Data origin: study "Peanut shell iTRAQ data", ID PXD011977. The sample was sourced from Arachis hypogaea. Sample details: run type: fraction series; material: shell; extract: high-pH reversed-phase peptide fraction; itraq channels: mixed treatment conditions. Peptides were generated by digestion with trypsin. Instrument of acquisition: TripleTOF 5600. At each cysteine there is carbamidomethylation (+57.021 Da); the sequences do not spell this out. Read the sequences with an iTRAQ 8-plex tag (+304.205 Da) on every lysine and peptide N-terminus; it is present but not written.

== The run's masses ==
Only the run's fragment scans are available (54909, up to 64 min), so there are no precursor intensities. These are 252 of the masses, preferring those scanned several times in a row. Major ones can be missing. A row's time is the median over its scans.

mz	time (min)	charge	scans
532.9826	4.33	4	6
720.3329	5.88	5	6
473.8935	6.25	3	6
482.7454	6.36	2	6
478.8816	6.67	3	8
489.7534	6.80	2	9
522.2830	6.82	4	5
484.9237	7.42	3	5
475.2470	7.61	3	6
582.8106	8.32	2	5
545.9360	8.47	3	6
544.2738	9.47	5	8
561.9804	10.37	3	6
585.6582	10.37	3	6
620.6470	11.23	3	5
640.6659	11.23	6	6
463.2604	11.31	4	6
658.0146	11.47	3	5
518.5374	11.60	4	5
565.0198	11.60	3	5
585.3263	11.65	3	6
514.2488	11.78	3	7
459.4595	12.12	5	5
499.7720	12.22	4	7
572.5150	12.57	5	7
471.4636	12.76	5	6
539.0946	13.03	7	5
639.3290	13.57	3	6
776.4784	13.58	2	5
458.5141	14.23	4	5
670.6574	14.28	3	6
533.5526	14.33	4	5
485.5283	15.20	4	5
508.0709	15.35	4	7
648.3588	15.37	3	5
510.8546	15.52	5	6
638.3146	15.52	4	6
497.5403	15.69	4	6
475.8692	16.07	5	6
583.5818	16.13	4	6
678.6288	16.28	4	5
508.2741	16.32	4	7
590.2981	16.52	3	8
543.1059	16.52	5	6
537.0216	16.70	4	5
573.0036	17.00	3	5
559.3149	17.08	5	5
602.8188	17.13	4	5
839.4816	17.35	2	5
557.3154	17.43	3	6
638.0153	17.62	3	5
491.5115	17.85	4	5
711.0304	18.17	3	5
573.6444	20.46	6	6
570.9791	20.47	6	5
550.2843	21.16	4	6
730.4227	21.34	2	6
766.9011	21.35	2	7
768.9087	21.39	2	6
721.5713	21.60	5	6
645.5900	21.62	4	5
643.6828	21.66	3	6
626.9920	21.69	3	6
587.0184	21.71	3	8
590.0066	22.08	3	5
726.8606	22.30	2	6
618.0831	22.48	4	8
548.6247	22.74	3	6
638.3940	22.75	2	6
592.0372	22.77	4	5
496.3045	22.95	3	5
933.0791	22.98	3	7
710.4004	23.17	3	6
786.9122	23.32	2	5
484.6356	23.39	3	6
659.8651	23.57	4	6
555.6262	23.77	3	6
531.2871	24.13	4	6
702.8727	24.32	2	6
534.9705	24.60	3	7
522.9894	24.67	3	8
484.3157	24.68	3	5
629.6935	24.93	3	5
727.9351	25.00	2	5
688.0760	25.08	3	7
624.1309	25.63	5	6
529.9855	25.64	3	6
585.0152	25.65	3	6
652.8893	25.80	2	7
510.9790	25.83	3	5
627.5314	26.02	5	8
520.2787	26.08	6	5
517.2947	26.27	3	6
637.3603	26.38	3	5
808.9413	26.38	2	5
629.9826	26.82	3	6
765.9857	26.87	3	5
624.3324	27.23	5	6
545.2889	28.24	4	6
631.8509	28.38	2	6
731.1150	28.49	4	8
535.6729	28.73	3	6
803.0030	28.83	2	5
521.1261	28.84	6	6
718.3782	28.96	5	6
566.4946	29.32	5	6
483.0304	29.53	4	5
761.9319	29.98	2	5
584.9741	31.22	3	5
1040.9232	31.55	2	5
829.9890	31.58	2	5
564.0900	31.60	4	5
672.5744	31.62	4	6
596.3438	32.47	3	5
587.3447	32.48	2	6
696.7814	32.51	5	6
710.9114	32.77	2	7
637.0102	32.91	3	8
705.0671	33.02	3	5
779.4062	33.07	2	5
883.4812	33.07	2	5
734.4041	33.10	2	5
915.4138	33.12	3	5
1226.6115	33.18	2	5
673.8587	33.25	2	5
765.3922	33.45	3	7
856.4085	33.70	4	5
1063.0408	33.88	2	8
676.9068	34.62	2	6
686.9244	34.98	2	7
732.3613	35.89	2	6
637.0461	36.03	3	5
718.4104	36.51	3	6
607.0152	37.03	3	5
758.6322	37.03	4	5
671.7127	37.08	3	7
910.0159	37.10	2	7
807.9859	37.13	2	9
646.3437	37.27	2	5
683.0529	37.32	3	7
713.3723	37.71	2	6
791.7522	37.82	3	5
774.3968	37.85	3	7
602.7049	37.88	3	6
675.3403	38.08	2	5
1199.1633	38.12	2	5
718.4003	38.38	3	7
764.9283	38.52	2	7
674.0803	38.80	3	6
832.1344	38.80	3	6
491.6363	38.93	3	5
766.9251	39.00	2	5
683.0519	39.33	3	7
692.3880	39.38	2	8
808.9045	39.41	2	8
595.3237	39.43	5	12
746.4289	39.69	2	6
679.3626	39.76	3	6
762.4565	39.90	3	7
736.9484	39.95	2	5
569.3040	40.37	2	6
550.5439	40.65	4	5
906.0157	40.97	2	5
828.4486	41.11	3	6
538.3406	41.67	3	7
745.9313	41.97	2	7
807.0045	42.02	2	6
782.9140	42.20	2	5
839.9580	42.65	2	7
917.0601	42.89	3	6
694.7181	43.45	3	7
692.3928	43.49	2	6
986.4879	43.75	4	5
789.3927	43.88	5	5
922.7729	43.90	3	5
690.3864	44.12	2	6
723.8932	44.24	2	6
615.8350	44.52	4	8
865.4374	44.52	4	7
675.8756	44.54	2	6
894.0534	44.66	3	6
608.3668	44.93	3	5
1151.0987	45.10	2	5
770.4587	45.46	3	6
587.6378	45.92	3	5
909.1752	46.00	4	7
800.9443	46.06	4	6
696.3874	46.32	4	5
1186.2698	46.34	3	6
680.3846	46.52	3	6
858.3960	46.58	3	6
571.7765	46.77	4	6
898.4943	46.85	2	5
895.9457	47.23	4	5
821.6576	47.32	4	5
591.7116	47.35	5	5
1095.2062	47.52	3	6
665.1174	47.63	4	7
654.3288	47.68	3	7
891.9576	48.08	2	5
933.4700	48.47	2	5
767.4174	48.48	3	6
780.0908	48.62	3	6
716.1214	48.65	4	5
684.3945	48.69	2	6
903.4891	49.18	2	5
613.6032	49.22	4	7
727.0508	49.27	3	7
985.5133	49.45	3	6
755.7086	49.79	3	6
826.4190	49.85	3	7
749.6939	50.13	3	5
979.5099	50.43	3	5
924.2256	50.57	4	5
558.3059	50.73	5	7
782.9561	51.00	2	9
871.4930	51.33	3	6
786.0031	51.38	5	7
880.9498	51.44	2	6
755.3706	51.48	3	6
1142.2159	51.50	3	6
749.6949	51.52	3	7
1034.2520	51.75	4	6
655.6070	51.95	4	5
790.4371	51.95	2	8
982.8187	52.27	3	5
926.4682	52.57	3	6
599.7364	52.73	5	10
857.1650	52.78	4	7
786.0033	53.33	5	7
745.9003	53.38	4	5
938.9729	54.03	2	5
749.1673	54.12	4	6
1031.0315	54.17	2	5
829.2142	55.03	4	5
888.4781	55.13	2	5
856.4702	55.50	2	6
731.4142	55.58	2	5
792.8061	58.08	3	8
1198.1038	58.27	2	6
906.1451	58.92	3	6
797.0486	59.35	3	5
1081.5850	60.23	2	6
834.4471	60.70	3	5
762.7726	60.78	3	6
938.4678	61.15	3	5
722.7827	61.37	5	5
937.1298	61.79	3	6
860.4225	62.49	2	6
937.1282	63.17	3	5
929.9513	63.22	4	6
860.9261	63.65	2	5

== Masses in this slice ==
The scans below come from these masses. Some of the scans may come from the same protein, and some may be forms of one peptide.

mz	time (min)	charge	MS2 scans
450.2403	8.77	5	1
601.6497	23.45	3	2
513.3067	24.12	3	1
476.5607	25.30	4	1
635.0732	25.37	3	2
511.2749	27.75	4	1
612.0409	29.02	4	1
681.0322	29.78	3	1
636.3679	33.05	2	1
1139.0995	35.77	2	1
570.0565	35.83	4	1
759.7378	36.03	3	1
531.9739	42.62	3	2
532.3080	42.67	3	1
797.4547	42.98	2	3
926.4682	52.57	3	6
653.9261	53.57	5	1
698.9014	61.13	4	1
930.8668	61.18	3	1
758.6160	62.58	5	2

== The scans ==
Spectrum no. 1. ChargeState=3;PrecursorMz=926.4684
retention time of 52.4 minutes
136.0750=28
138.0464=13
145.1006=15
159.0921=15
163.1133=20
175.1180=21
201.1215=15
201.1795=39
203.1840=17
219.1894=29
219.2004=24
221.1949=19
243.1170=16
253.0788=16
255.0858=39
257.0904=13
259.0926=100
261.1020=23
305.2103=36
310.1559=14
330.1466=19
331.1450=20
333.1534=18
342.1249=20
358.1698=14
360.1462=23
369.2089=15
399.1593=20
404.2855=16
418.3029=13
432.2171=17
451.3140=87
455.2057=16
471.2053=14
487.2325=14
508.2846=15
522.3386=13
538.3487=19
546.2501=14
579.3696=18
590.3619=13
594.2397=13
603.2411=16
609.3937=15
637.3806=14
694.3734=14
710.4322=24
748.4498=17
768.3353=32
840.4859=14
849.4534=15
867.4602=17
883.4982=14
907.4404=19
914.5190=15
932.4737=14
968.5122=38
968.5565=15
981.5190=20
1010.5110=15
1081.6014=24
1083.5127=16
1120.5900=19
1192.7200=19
Match: no reliable match

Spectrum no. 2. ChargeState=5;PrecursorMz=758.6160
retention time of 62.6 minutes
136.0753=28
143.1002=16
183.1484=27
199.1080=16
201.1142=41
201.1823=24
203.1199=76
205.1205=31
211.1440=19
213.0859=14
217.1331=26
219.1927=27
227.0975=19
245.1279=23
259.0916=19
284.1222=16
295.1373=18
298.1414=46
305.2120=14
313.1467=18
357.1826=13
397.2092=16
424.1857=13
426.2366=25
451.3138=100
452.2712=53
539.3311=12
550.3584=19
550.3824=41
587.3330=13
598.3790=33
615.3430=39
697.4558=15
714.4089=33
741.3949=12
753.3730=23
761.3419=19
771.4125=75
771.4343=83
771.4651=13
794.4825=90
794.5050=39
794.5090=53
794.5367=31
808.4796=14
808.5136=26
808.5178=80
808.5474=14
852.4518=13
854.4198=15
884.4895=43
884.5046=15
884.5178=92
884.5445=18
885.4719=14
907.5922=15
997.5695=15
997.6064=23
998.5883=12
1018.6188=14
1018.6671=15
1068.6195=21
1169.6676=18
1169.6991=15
Match: FYVGLLATPDAGTGYVTPEAVLNEVLPFVK (probable)
Fragment matches:
451.3138,y1
550.3824,y2
697.4558,y3
794.5090,y4
907.5922,y5
615.3430,b2
714.4089,b3
771.4343,b4
884.5178,b5
997.6064,b6
1068.6195,b7
1169.6991,b8
284.1222,internal PDA
298.1414,internal PEA
397.2092,internal PEAV
136.0753,Y immonium
305.2120,cleaved tag

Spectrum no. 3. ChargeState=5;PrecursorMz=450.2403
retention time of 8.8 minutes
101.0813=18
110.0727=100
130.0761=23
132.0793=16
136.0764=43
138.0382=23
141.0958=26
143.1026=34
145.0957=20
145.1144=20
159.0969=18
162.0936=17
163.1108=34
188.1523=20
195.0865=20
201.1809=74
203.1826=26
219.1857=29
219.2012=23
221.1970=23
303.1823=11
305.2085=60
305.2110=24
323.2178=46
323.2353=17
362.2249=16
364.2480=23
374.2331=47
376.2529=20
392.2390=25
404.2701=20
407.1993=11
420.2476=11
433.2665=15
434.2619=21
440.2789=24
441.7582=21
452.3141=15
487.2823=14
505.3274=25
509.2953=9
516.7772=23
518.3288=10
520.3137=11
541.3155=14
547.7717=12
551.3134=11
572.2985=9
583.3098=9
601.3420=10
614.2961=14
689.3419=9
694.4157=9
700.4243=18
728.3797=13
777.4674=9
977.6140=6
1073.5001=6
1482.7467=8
Match: unassigned

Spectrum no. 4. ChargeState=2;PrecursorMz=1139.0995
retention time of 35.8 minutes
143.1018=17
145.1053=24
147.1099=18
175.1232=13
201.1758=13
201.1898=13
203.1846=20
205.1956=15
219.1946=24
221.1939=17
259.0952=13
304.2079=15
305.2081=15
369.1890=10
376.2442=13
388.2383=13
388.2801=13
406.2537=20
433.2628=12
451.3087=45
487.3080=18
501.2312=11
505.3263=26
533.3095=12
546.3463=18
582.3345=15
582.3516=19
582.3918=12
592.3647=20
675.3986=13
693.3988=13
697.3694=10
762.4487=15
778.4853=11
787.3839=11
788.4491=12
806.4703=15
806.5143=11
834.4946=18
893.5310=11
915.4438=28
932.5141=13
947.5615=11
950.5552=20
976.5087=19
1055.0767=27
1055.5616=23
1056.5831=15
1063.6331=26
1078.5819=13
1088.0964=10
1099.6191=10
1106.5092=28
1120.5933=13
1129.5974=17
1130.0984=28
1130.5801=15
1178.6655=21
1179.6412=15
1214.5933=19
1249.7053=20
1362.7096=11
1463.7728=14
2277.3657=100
Match: TVSTLSGIDAISMDMK (secure)
Fragment matches:
582.3516,y2
915.4438,y5
1214.5933,y8
406.2537,b1
505.3263,b2
592.3647,b3
693.3988,b4
893.5310,b6
950.5552,b7
1063.6331,b8
1178.6655,b9
1249.7053,b10
675.3986,b4-H2O
1130.0984,precursor-H2O++

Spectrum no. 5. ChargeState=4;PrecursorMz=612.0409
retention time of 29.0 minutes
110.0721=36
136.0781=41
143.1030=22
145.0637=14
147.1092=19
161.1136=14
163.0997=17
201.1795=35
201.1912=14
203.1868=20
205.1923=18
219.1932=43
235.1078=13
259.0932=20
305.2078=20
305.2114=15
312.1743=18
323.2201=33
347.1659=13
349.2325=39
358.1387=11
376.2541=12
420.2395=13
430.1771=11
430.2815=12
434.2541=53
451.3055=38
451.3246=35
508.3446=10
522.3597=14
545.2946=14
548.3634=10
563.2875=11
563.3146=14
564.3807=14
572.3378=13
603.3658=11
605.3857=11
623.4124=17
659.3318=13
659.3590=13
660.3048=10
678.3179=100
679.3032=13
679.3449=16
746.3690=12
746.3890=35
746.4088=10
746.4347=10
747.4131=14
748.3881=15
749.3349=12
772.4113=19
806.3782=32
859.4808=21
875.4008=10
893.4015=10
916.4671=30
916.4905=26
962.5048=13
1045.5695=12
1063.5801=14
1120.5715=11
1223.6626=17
Match: EEDAGSGSGSGSGFGLSSFLHR (secure)
Fragment matches:
312.1743,y2
572.3378,y4
659.3590,y5
746.3890,y6
859.4808,y7
916.4905,y8
1063.5801,y9
1120.5715,y10
434.2541,b1
563.2875,b2
678.3179,b3
806.3782,b5
893.4015,b6
1045.5695,y9-H2O
545.2946,b2-H2O
660.3048,b3-H2O
875.4008,b6-H2O
110.0721,H immonium
305.2114,cleaved tag

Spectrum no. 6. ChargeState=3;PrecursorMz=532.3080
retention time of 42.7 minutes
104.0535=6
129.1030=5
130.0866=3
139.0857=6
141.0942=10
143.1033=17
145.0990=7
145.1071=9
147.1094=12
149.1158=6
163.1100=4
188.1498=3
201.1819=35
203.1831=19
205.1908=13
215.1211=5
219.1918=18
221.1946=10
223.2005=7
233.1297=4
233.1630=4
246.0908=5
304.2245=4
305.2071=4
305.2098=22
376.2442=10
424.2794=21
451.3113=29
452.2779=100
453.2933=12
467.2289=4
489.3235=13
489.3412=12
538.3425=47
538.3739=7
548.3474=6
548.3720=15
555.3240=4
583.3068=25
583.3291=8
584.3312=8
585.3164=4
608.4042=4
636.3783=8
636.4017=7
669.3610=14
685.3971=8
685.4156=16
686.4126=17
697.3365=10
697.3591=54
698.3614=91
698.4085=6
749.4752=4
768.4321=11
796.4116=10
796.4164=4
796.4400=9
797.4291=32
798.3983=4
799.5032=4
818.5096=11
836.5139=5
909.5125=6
Match: FMNVIFSK via the M+1 peak (secure)
Fragment matches:
451.3113,y1
538.3425,y2
685.4156,y3
452.2779,b1
583.3291,b2
697.3591,b3
796.4400,b4
909.5125,b5
424.2794,a1
555.3240,a2
669.3610,a3
768.4321,a4
104.0535,M immonium
305.2098,cleaved tag
584.3312,b2 iso1
686.4126,y3 iso1
698.3614,b3 iso1

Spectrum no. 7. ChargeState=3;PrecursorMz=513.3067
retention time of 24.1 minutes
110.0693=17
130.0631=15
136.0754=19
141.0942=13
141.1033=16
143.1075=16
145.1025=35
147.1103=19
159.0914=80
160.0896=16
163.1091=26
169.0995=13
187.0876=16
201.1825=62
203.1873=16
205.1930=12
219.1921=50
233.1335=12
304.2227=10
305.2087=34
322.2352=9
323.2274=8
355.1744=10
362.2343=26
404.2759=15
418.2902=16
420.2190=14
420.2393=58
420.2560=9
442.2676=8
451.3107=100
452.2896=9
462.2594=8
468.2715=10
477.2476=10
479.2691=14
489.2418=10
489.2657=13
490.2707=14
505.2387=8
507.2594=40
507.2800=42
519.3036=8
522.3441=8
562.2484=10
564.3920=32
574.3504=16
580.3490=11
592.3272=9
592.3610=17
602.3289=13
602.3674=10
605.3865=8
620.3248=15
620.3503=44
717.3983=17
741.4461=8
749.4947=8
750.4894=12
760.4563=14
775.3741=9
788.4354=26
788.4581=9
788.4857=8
Match: DSIPAWIK (secure)
Fragment matches:
451.3107,y1
564.3920,y2
750.4894,y3
420.2393,b1
507.2800,b2
620.3503,b3
717.3983,b4
788.4354,b5
489.2657,b2-H2O
602.3289,b3-H2O
479.2691,a2
592.3610,a3
355.1744,internal PAW
159.0914,W immonium
305.2087,cleaved tag

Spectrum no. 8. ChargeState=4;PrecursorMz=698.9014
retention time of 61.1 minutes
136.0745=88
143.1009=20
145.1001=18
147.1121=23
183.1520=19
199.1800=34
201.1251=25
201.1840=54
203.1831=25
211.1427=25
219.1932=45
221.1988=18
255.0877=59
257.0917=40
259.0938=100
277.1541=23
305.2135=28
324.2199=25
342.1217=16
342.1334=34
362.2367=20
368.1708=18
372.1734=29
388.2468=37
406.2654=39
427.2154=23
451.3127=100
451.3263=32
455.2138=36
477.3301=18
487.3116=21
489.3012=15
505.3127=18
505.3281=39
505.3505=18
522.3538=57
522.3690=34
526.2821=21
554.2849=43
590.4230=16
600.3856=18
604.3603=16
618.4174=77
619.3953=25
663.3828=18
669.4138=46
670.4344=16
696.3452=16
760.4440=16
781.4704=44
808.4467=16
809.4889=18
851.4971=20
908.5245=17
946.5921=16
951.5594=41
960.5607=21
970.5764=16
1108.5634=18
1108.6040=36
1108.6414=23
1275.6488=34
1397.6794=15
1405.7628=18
Match: TVIYSTPEDLVPLIYLFAK via the M+2 peak (probable)
Fragment matches:
451.3127,y1
522.3538,y2
669.4138,y3
406.2654,b1
505.3281,b2
618.4174,b3
781.4704,b4
487.3116,b2-H2O
951.5594,b6-H2O
1405.7628,b10-H2O
477.3301,a2
590.4230,a3
455.2138,internal PEDL
136.0745,Y immonium
305.2135,cleaved tag

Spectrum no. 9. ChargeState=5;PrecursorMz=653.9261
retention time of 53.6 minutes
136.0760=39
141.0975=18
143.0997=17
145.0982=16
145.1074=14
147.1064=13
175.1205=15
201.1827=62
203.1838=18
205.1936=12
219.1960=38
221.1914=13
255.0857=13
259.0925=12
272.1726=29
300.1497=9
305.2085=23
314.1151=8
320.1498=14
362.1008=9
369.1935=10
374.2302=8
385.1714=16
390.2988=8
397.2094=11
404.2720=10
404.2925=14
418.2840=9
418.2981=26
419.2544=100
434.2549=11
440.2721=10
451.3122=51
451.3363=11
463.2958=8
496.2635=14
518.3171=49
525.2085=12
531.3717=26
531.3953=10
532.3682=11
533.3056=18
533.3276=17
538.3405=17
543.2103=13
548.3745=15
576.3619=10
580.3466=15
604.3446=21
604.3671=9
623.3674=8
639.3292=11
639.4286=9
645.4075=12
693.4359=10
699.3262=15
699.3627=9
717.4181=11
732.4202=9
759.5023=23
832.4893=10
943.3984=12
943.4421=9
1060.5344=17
Match: NVPN(deam)GFGSIFAMDDVMTEGPELTSK (outside chance) / NVPNGFGSIFAMDDVMTEGPELTSK via the M+1 peak (outside chance)
Either deamidation, or the instrument picked a heavier isotope.
Fragment matches, taking the likeliest candidate:
451.3122,y1
538.3405,y2
419.2544,b1
518.3171,b2
1060.5344,b8-H2O
362.1008,internal MDD
385.1714,internal TEGP
397.2094,internal GPEL

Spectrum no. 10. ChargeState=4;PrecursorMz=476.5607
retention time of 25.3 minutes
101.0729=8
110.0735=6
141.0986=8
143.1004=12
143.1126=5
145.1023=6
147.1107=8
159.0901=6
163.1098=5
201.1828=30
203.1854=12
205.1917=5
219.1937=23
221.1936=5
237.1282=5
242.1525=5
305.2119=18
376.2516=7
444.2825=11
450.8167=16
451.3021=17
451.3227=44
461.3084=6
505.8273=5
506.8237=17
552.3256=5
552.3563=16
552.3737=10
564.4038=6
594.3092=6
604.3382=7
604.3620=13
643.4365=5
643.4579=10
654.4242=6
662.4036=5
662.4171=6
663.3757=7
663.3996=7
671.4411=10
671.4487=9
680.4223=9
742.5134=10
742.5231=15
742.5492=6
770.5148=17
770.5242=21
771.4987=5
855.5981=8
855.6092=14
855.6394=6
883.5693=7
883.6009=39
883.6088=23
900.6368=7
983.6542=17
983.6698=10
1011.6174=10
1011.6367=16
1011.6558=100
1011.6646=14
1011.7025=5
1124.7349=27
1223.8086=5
Match: RPLVLQLVQTK (secure)
Fragment matches:
451.3227,y1
552.3737,y2
680.4223,y3
461.3084,b1
671.4487,b3
770.5148,b4
883.6009,b5
1011.6646,b6
1124.7349,b7
1223.8086,b8
662.4171,y3-H2O
663.3996,y3-NH3
654.4242,b3-NH3
643.4579,a3
742.5231,a4
855.6092,a5
983.6698,a6
305.2119,cleaved tag

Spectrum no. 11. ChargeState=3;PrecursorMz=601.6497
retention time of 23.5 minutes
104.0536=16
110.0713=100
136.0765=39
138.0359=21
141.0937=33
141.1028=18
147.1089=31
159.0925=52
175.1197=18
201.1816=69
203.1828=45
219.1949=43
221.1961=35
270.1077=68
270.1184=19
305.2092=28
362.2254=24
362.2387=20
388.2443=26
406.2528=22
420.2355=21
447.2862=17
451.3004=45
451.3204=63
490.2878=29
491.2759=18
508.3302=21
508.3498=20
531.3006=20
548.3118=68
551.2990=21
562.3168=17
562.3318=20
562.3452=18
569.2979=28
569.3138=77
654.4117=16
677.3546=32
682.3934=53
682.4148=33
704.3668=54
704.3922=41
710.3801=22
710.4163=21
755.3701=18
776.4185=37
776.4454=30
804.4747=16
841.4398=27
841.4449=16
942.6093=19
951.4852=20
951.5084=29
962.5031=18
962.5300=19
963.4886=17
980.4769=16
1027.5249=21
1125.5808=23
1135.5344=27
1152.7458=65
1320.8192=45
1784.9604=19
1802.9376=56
Match: GQVDHWVEPYLR (secure)
Fragment matches:
175.1197,y1
548.3118,y4
677.3546,y5
776.4185,y6
962.5031,y7
362.2387,b1
490.2878,b2
704.3922,b4
841.4449,b5
1027.5249,b6
531.3006,y4-NH3
1802.9376,precursor
110.0713,H immonium
136.0765,Y immonium
159.0925,W immonium
305.2092,cleaved tag

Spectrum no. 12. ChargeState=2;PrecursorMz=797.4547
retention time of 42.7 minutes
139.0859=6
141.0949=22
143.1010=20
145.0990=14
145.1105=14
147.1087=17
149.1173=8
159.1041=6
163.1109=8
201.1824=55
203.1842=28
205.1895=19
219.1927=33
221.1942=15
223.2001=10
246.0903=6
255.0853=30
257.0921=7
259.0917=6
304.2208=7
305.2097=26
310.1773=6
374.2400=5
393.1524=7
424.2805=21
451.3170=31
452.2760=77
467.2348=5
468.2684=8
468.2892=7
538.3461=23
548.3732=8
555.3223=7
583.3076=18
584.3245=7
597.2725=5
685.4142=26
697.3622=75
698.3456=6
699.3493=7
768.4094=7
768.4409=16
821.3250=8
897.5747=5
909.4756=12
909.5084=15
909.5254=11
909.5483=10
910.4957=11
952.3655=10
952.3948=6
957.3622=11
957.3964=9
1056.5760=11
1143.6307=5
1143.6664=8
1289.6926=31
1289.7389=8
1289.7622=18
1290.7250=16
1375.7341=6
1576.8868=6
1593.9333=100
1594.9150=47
Match: FMNVIFSK (secure)
Fragment matches:
451.3170,y1
538.3461,y2
685.4142,y3
897.5747,y5
452.2760,b1
697.3622,b3
909.5254,b5
1056.5760,b6
1143.6307,b7
424.2805,a1
555.3223,a2
1593.9333,precursor
305.2097,cleaved tag

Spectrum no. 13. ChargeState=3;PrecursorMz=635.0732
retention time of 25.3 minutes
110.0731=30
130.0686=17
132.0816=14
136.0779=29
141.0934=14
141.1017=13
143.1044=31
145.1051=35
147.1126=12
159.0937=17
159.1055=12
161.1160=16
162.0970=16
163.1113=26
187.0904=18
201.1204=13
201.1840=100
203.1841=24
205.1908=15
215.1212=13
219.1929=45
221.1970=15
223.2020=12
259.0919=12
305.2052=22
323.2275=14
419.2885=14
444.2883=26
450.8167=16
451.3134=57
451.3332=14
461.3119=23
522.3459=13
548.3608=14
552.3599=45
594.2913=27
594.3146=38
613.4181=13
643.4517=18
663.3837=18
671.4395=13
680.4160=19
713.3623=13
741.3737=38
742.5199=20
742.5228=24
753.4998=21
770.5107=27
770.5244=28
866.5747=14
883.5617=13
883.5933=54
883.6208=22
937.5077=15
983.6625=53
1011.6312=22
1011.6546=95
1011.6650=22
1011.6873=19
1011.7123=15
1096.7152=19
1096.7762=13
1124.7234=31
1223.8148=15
Same neutral mass as scan 10, at another charge and at about the same time. The peaks in common include scan 10's b4, b5, b6, b7, b8, y1, y2 and y3.
Match: RPLVLQLVQTK (secure)
Fragment matches:
451.3134,y1
552.3599,y2
680.4160,y3
461.3119,b1
671.4395,b3
770.5244,b4
883.5933,b5
1011.6650,b6
1124.7234,b7
1223.8148,b8
663.3837,y3-NH3
753.4998,b4-NH3
866.5747,b5-NH3
643.4517,a3
742.5199,a4
983.6625,a6

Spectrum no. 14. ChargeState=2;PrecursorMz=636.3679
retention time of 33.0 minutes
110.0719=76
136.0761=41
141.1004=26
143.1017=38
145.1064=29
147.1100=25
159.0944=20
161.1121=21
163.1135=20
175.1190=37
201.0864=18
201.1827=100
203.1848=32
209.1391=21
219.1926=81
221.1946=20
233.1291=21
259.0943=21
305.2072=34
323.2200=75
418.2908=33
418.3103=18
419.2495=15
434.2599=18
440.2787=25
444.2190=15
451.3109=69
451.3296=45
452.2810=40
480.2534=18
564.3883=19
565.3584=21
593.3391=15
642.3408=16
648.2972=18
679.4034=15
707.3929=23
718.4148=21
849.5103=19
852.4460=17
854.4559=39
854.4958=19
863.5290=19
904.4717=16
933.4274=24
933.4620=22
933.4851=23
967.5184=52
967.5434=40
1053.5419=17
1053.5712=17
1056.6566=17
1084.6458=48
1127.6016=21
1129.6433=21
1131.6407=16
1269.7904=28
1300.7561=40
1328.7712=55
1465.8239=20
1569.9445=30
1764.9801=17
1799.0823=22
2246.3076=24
Match: LFNLAYAR (probable)
Fragment matches:
175.1190,y1
480.2534,y4
593.3391,y5
707.3929,y6
854.4559,y7
418.2908,b1
565.3584,b2
679.4034,b3
863.5290,b5
136.0761,Y immonium

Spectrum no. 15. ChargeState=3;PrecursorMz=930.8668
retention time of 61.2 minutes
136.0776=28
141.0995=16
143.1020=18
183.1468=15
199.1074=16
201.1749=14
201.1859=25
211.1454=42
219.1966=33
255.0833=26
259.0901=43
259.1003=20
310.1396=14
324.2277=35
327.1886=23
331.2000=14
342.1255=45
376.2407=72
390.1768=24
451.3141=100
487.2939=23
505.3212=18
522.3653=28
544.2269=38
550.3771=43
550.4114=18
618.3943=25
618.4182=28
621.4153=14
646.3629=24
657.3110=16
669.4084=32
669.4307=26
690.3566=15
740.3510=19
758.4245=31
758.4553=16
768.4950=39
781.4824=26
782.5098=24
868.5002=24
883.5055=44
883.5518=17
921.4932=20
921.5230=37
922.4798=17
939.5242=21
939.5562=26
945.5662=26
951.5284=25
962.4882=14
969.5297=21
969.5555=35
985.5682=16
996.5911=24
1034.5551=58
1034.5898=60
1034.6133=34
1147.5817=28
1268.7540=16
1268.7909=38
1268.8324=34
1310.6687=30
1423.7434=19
Match: TVIYSTPEDLVPLIYLFAK (secure)
Fragment matches:
451.3141,y1
522.3653,y2
669.4307,y3
782.5098,y4
945.5662,y5
1268.7909,y8
505.3212,b2
618.4182,b3
781.4824,b4
868.5002,b5
969.5555,b6
1310.6687,b9
1423.7434,b10
996.5911,y15-H2O++
951.5284,b6-H2O
324.2277,internal PLI
487.2939,internal PLIY
136.0776,Y immonium

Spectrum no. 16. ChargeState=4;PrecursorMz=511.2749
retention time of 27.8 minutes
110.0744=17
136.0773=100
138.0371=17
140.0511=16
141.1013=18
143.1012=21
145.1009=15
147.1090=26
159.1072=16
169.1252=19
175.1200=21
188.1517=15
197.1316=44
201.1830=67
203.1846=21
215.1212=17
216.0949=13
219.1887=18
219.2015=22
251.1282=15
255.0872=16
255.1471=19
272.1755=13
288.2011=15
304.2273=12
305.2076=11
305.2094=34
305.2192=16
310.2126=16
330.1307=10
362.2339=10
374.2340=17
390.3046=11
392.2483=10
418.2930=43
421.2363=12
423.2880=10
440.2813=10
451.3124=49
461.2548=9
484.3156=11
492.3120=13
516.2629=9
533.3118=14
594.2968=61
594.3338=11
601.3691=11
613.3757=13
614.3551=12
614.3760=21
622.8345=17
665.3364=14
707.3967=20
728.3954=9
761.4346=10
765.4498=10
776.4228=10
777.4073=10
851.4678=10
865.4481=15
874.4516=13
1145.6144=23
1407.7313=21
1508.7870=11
Match: IN(deam)TYVNFRDEVLPR via the M+1 peak (favoured) / INTYVNFRDEVLPR via the M+2 peak (outside chance) / INTYVN(deam)FRDEVLPR via the M+1 peak (outside chance)
Either deamidation, or the instrument picked a heavier isotope.
Fragment matches, taking the likeliest candidate:
175.1200,y1
272.1755,y2
484.3156,y4
613.3757,y5
728.3954,y6
1145.6144,y9
622.8345,y10++
1407.7313,y11
1508.7870,y12
418.2930,b1
255.1471,y2-NH3
390.3046,a1
310.2126,internal VLP
136.0773,Y immonium
614.3760,y5 iso1

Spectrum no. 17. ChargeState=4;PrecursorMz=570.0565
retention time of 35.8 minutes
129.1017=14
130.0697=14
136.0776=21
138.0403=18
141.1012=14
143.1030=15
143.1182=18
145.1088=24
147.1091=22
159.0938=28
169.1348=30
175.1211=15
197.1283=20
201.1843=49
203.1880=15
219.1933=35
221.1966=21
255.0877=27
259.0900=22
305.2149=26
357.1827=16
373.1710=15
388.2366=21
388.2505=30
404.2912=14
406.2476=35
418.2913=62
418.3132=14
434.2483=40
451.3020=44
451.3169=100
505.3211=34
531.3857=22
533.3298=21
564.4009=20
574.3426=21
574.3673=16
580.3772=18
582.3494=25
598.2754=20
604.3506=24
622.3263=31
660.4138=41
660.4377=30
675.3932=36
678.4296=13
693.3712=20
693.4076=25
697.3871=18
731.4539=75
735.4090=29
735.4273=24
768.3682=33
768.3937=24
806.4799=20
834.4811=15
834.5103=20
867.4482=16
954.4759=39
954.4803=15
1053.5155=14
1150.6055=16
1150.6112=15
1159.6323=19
The same neutral mass as scan 4, in a different charge state and at about the same time. The peaks in common include that scan's b2, b4 and y2.
Match: TVSTLSGIDAISMDMK (probable)
Fragment matches:
451.3169,y1
582.3494,y2
697.3871,y3
505.3211,b2
693.4076,b4
806.4799,b5
574.3426,b3-H2O
675.3932,b4-H2O

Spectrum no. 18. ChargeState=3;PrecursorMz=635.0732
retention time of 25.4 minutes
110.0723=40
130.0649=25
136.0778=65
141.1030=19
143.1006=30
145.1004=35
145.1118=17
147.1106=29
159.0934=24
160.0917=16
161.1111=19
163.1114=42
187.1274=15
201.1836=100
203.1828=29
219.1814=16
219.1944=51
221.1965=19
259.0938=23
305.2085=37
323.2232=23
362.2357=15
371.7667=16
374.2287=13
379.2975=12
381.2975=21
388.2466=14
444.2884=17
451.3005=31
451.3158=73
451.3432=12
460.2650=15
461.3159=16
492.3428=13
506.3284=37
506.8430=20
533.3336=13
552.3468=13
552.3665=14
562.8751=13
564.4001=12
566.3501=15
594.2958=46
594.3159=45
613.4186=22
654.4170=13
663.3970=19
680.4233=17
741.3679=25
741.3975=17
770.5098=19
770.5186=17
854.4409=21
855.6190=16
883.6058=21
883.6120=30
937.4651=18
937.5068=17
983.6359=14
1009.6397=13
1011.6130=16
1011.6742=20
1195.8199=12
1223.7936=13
The same precursor as scan 13 and at about the same time. Shared peaks include that scan's b1, b4, b5, b6, b8, y1, y2 and y3.
Match: RPLVLQLVQTK (secure)
Fragment matches:
451.3158,y1
552.3665,y2
680.4233,y3
461.3159,b1
770.5186,b4
883.6058,b5
1011.6742,b6
506.3284,b6++
562.8751,b7++
1223.7936,b8
663.3970,y3-NH3
654.4170,b3-NH3
1195.8199,a8

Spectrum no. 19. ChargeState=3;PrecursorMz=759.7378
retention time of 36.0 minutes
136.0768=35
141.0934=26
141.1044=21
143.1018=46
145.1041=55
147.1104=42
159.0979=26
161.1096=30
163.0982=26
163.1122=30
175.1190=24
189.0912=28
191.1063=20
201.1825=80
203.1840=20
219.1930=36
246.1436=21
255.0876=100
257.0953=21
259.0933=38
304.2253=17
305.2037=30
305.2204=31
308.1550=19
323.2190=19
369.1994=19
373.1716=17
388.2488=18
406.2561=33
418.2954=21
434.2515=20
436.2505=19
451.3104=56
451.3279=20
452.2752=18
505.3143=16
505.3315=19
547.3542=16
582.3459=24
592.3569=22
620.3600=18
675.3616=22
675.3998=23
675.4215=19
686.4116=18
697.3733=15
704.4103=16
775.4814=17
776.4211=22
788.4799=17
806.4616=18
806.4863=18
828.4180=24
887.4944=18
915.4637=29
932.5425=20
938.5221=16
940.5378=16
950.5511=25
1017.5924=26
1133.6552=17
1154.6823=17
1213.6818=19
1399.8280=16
Same neutral mass as scan 17, at another charge and at about the same time. The peaks in common include scan 17's b2, b5, y1, y2 and y3.
Match: TVSTLSGIDAISMDMK (secure)
Fragment matches:
451.3104,y1
582.3459,y2
697.3733,y3
828.4180,y4
915.4637,y5
406.2561,b1
505.3315,b2
592.3569,b3
806.4863,b5
950.5511,b7
675.3998,b4-H2O
788.4799,b5-H2O
932.5425,b7-H2O

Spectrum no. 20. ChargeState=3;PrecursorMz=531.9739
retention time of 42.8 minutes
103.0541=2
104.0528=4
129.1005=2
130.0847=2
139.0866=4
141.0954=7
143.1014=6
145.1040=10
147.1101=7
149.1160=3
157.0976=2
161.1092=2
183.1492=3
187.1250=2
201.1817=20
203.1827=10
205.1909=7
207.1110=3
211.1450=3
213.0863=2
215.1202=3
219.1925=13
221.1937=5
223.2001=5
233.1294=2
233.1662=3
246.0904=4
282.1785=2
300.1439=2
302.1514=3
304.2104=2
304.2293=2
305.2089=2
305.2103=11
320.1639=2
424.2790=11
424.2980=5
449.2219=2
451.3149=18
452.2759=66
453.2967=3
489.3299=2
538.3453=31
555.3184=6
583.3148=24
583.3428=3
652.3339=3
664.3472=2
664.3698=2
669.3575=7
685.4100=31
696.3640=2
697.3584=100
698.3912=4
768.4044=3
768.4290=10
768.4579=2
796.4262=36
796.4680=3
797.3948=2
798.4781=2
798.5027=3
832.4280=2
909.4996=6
Same neutral mass as scan 12, at another charge and at about the same time. Recurring here: scan 12's b1, b3, y1, y2 and y3.
Match: FMNVIFSK (secure)
Fragment matches:
451.3149,y1
538.3453,y2
685.4100,y3
798.5027,y4
452.2759,b1
583.3148,b2
697.3584,b3
796.4262,b4
909.4996,b5
424.2790,a1
555.3184,a2
669.3575,a3
768.4290,a4
246.0904,internal MN
104.0528,M immonium
305.2103,cleaved tag

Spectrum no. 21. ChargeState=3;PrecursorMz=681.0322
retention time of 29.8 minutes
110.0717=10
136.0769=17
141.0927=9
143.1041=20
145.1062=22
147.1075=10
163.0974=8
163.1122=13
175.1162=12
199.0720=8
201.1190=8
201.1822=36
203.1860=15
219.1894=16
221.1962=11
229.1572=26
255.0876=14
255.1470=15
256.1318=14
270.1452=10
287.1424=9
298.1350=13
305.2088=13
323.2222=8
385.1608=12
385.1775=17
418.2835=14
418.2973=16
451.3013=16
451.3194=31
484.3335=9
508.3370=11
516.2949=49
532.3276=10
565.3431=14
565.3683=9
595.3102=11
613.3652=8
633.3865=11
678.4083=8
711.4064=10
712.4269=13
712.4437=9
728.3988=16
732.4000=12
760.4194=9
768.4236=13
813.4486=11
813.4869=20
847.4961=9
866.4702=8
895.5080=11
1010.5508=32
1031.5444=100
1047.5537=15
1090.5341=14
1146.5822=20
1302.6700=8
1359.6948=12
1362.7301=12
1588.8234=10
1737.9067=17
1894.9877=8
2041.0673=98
Match: INTYVN(deam)FRDEVLPR (secure)
Fragment matches:
175.1162,y1
484.3335,y4
613.3652,y5
728.3988,y6
1031.5444,y8
516.2949,y8++
1146.5822,y9
418.2973,b1
633.3865,b3
895.5080,b5
1010.5508,b6
255.1470,y2-NH3
866.4702,y7-H2O
136.0769,Y immonium

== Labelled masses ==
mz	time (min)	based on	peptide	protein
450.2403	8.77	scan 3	unknown	-
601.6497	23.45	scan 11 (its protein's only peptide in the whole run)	GQVDHWVEPYLR	Importin N-terminal domain-containing protein (A0A445DAJ0) (rests on one peptide)
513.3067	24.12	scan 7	DSIPAWIK	1,4-alpha-glucan-branching enzyme 1, chloroplastic/amyloplastic (A0A444YPD7)
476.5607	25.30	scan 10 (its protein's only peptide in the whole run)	RPLVLQLVQTK	Dynamin-related protein 3A (A0A445BAQ5) (rests on one peptide)
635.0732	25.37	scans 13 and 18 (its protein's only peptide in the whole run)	RPLVLQLVQTK	Dynamin-related protein 3A (A0A445BAQ5) (rests on one peptide)
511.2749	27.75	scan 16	IN(deam)TYVNFRDEVLPR via the M+1 peak (uncertain)	1,4-alpha-glucan-branching enzyme 1, chloroplastic/amyloplastic (A0A444YPD7)
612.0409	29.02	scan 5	EEDAGSGSGSGSGFGLSSFLHR	Peptidase C14 caspase domain-containing protein (A0A445AYU9)
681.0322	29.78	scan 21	INTYVN(deam)FRDEVLPR	1,4-alpha-glucan-branching enzyme 1, chloroplastic/amyloplastic (A0A444YPD7)
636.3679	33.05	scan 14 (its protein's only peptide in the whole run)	LFNLAYAR	AMP-dependent synthetase/ligase domain-containing protein (A0A445CEB1) (rests on one peptide)
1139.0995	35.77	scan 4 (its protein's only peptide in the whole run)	TVSTLSGIDAISMDMK	HMA domain-containing protein (A0A445DCX3) (rests on one peptide)
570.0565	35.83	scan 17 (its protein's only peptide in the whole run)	TVSTLSGIDAISMDMK	HMA domain-containing protein (A0A445DCX3) (rests on one peptide)
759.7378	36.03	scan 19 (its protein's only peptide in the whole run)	TVSTLSGIDAISMDMK	HMA domain-containing protein (A0A445DCX3) (rests on one peptide)
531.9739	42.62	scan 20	FMNVIFSK	Peptidase C14 caspase domain-containing protein (A0A445AYU9)
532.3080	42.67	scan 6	FMNVIFSK via the M+1 peak	Peptidase C14 caspase domain-containing protein (A0A445AYU9)
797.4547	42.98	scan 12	FMNVIFSK	Peptidase C14 caspase domain-containing protein (A0A445AYU9)
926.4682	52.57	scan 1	unknown	-
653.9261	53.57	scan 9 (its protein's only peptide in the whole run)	NVPN(deam)GFGSIFAMDDVMTEGPELTSK (only a guess)	Dirigent protein (A0A445BZN7), if the peptide is right (rests on one peptide)
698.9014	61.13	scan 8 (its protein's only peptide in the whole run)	TVIYSTPEDLVPLIYLFAK via the M+2 peak	DNA ligase (A0A445E515) (rests on one peptide)
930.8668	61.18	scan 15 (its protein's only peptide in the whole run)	TVIYSTPEDLVPLIYLFAK	DNA ligase (A0A445E515) (rests on one peptide)
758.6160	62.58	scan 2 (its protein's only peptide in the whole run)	FYVGLLATPDAGTGYVTPEAVLNEVLPFVK	Acidic endochitinase (A0A445ACC7) (rests on one peptide)

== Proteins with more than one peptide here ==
- Scans 5, 6, 12 and 20: 2 peptides of Peptidase C14 caspase domain-containing protein (Ahy_B01g056446, A0A445AYU9). These scans cover residues 158-179 and 270-277 of its 421 residues.
- Scans 7, 16 and 21: 2 peptides of 1,4-alpha-glucan-branching enzyme 1, chloroplastic/amyloplastic (Ahy_B06g083189, A0A444YPD7). These scans cover residues 291-298 and 351-364 of its 890 residues.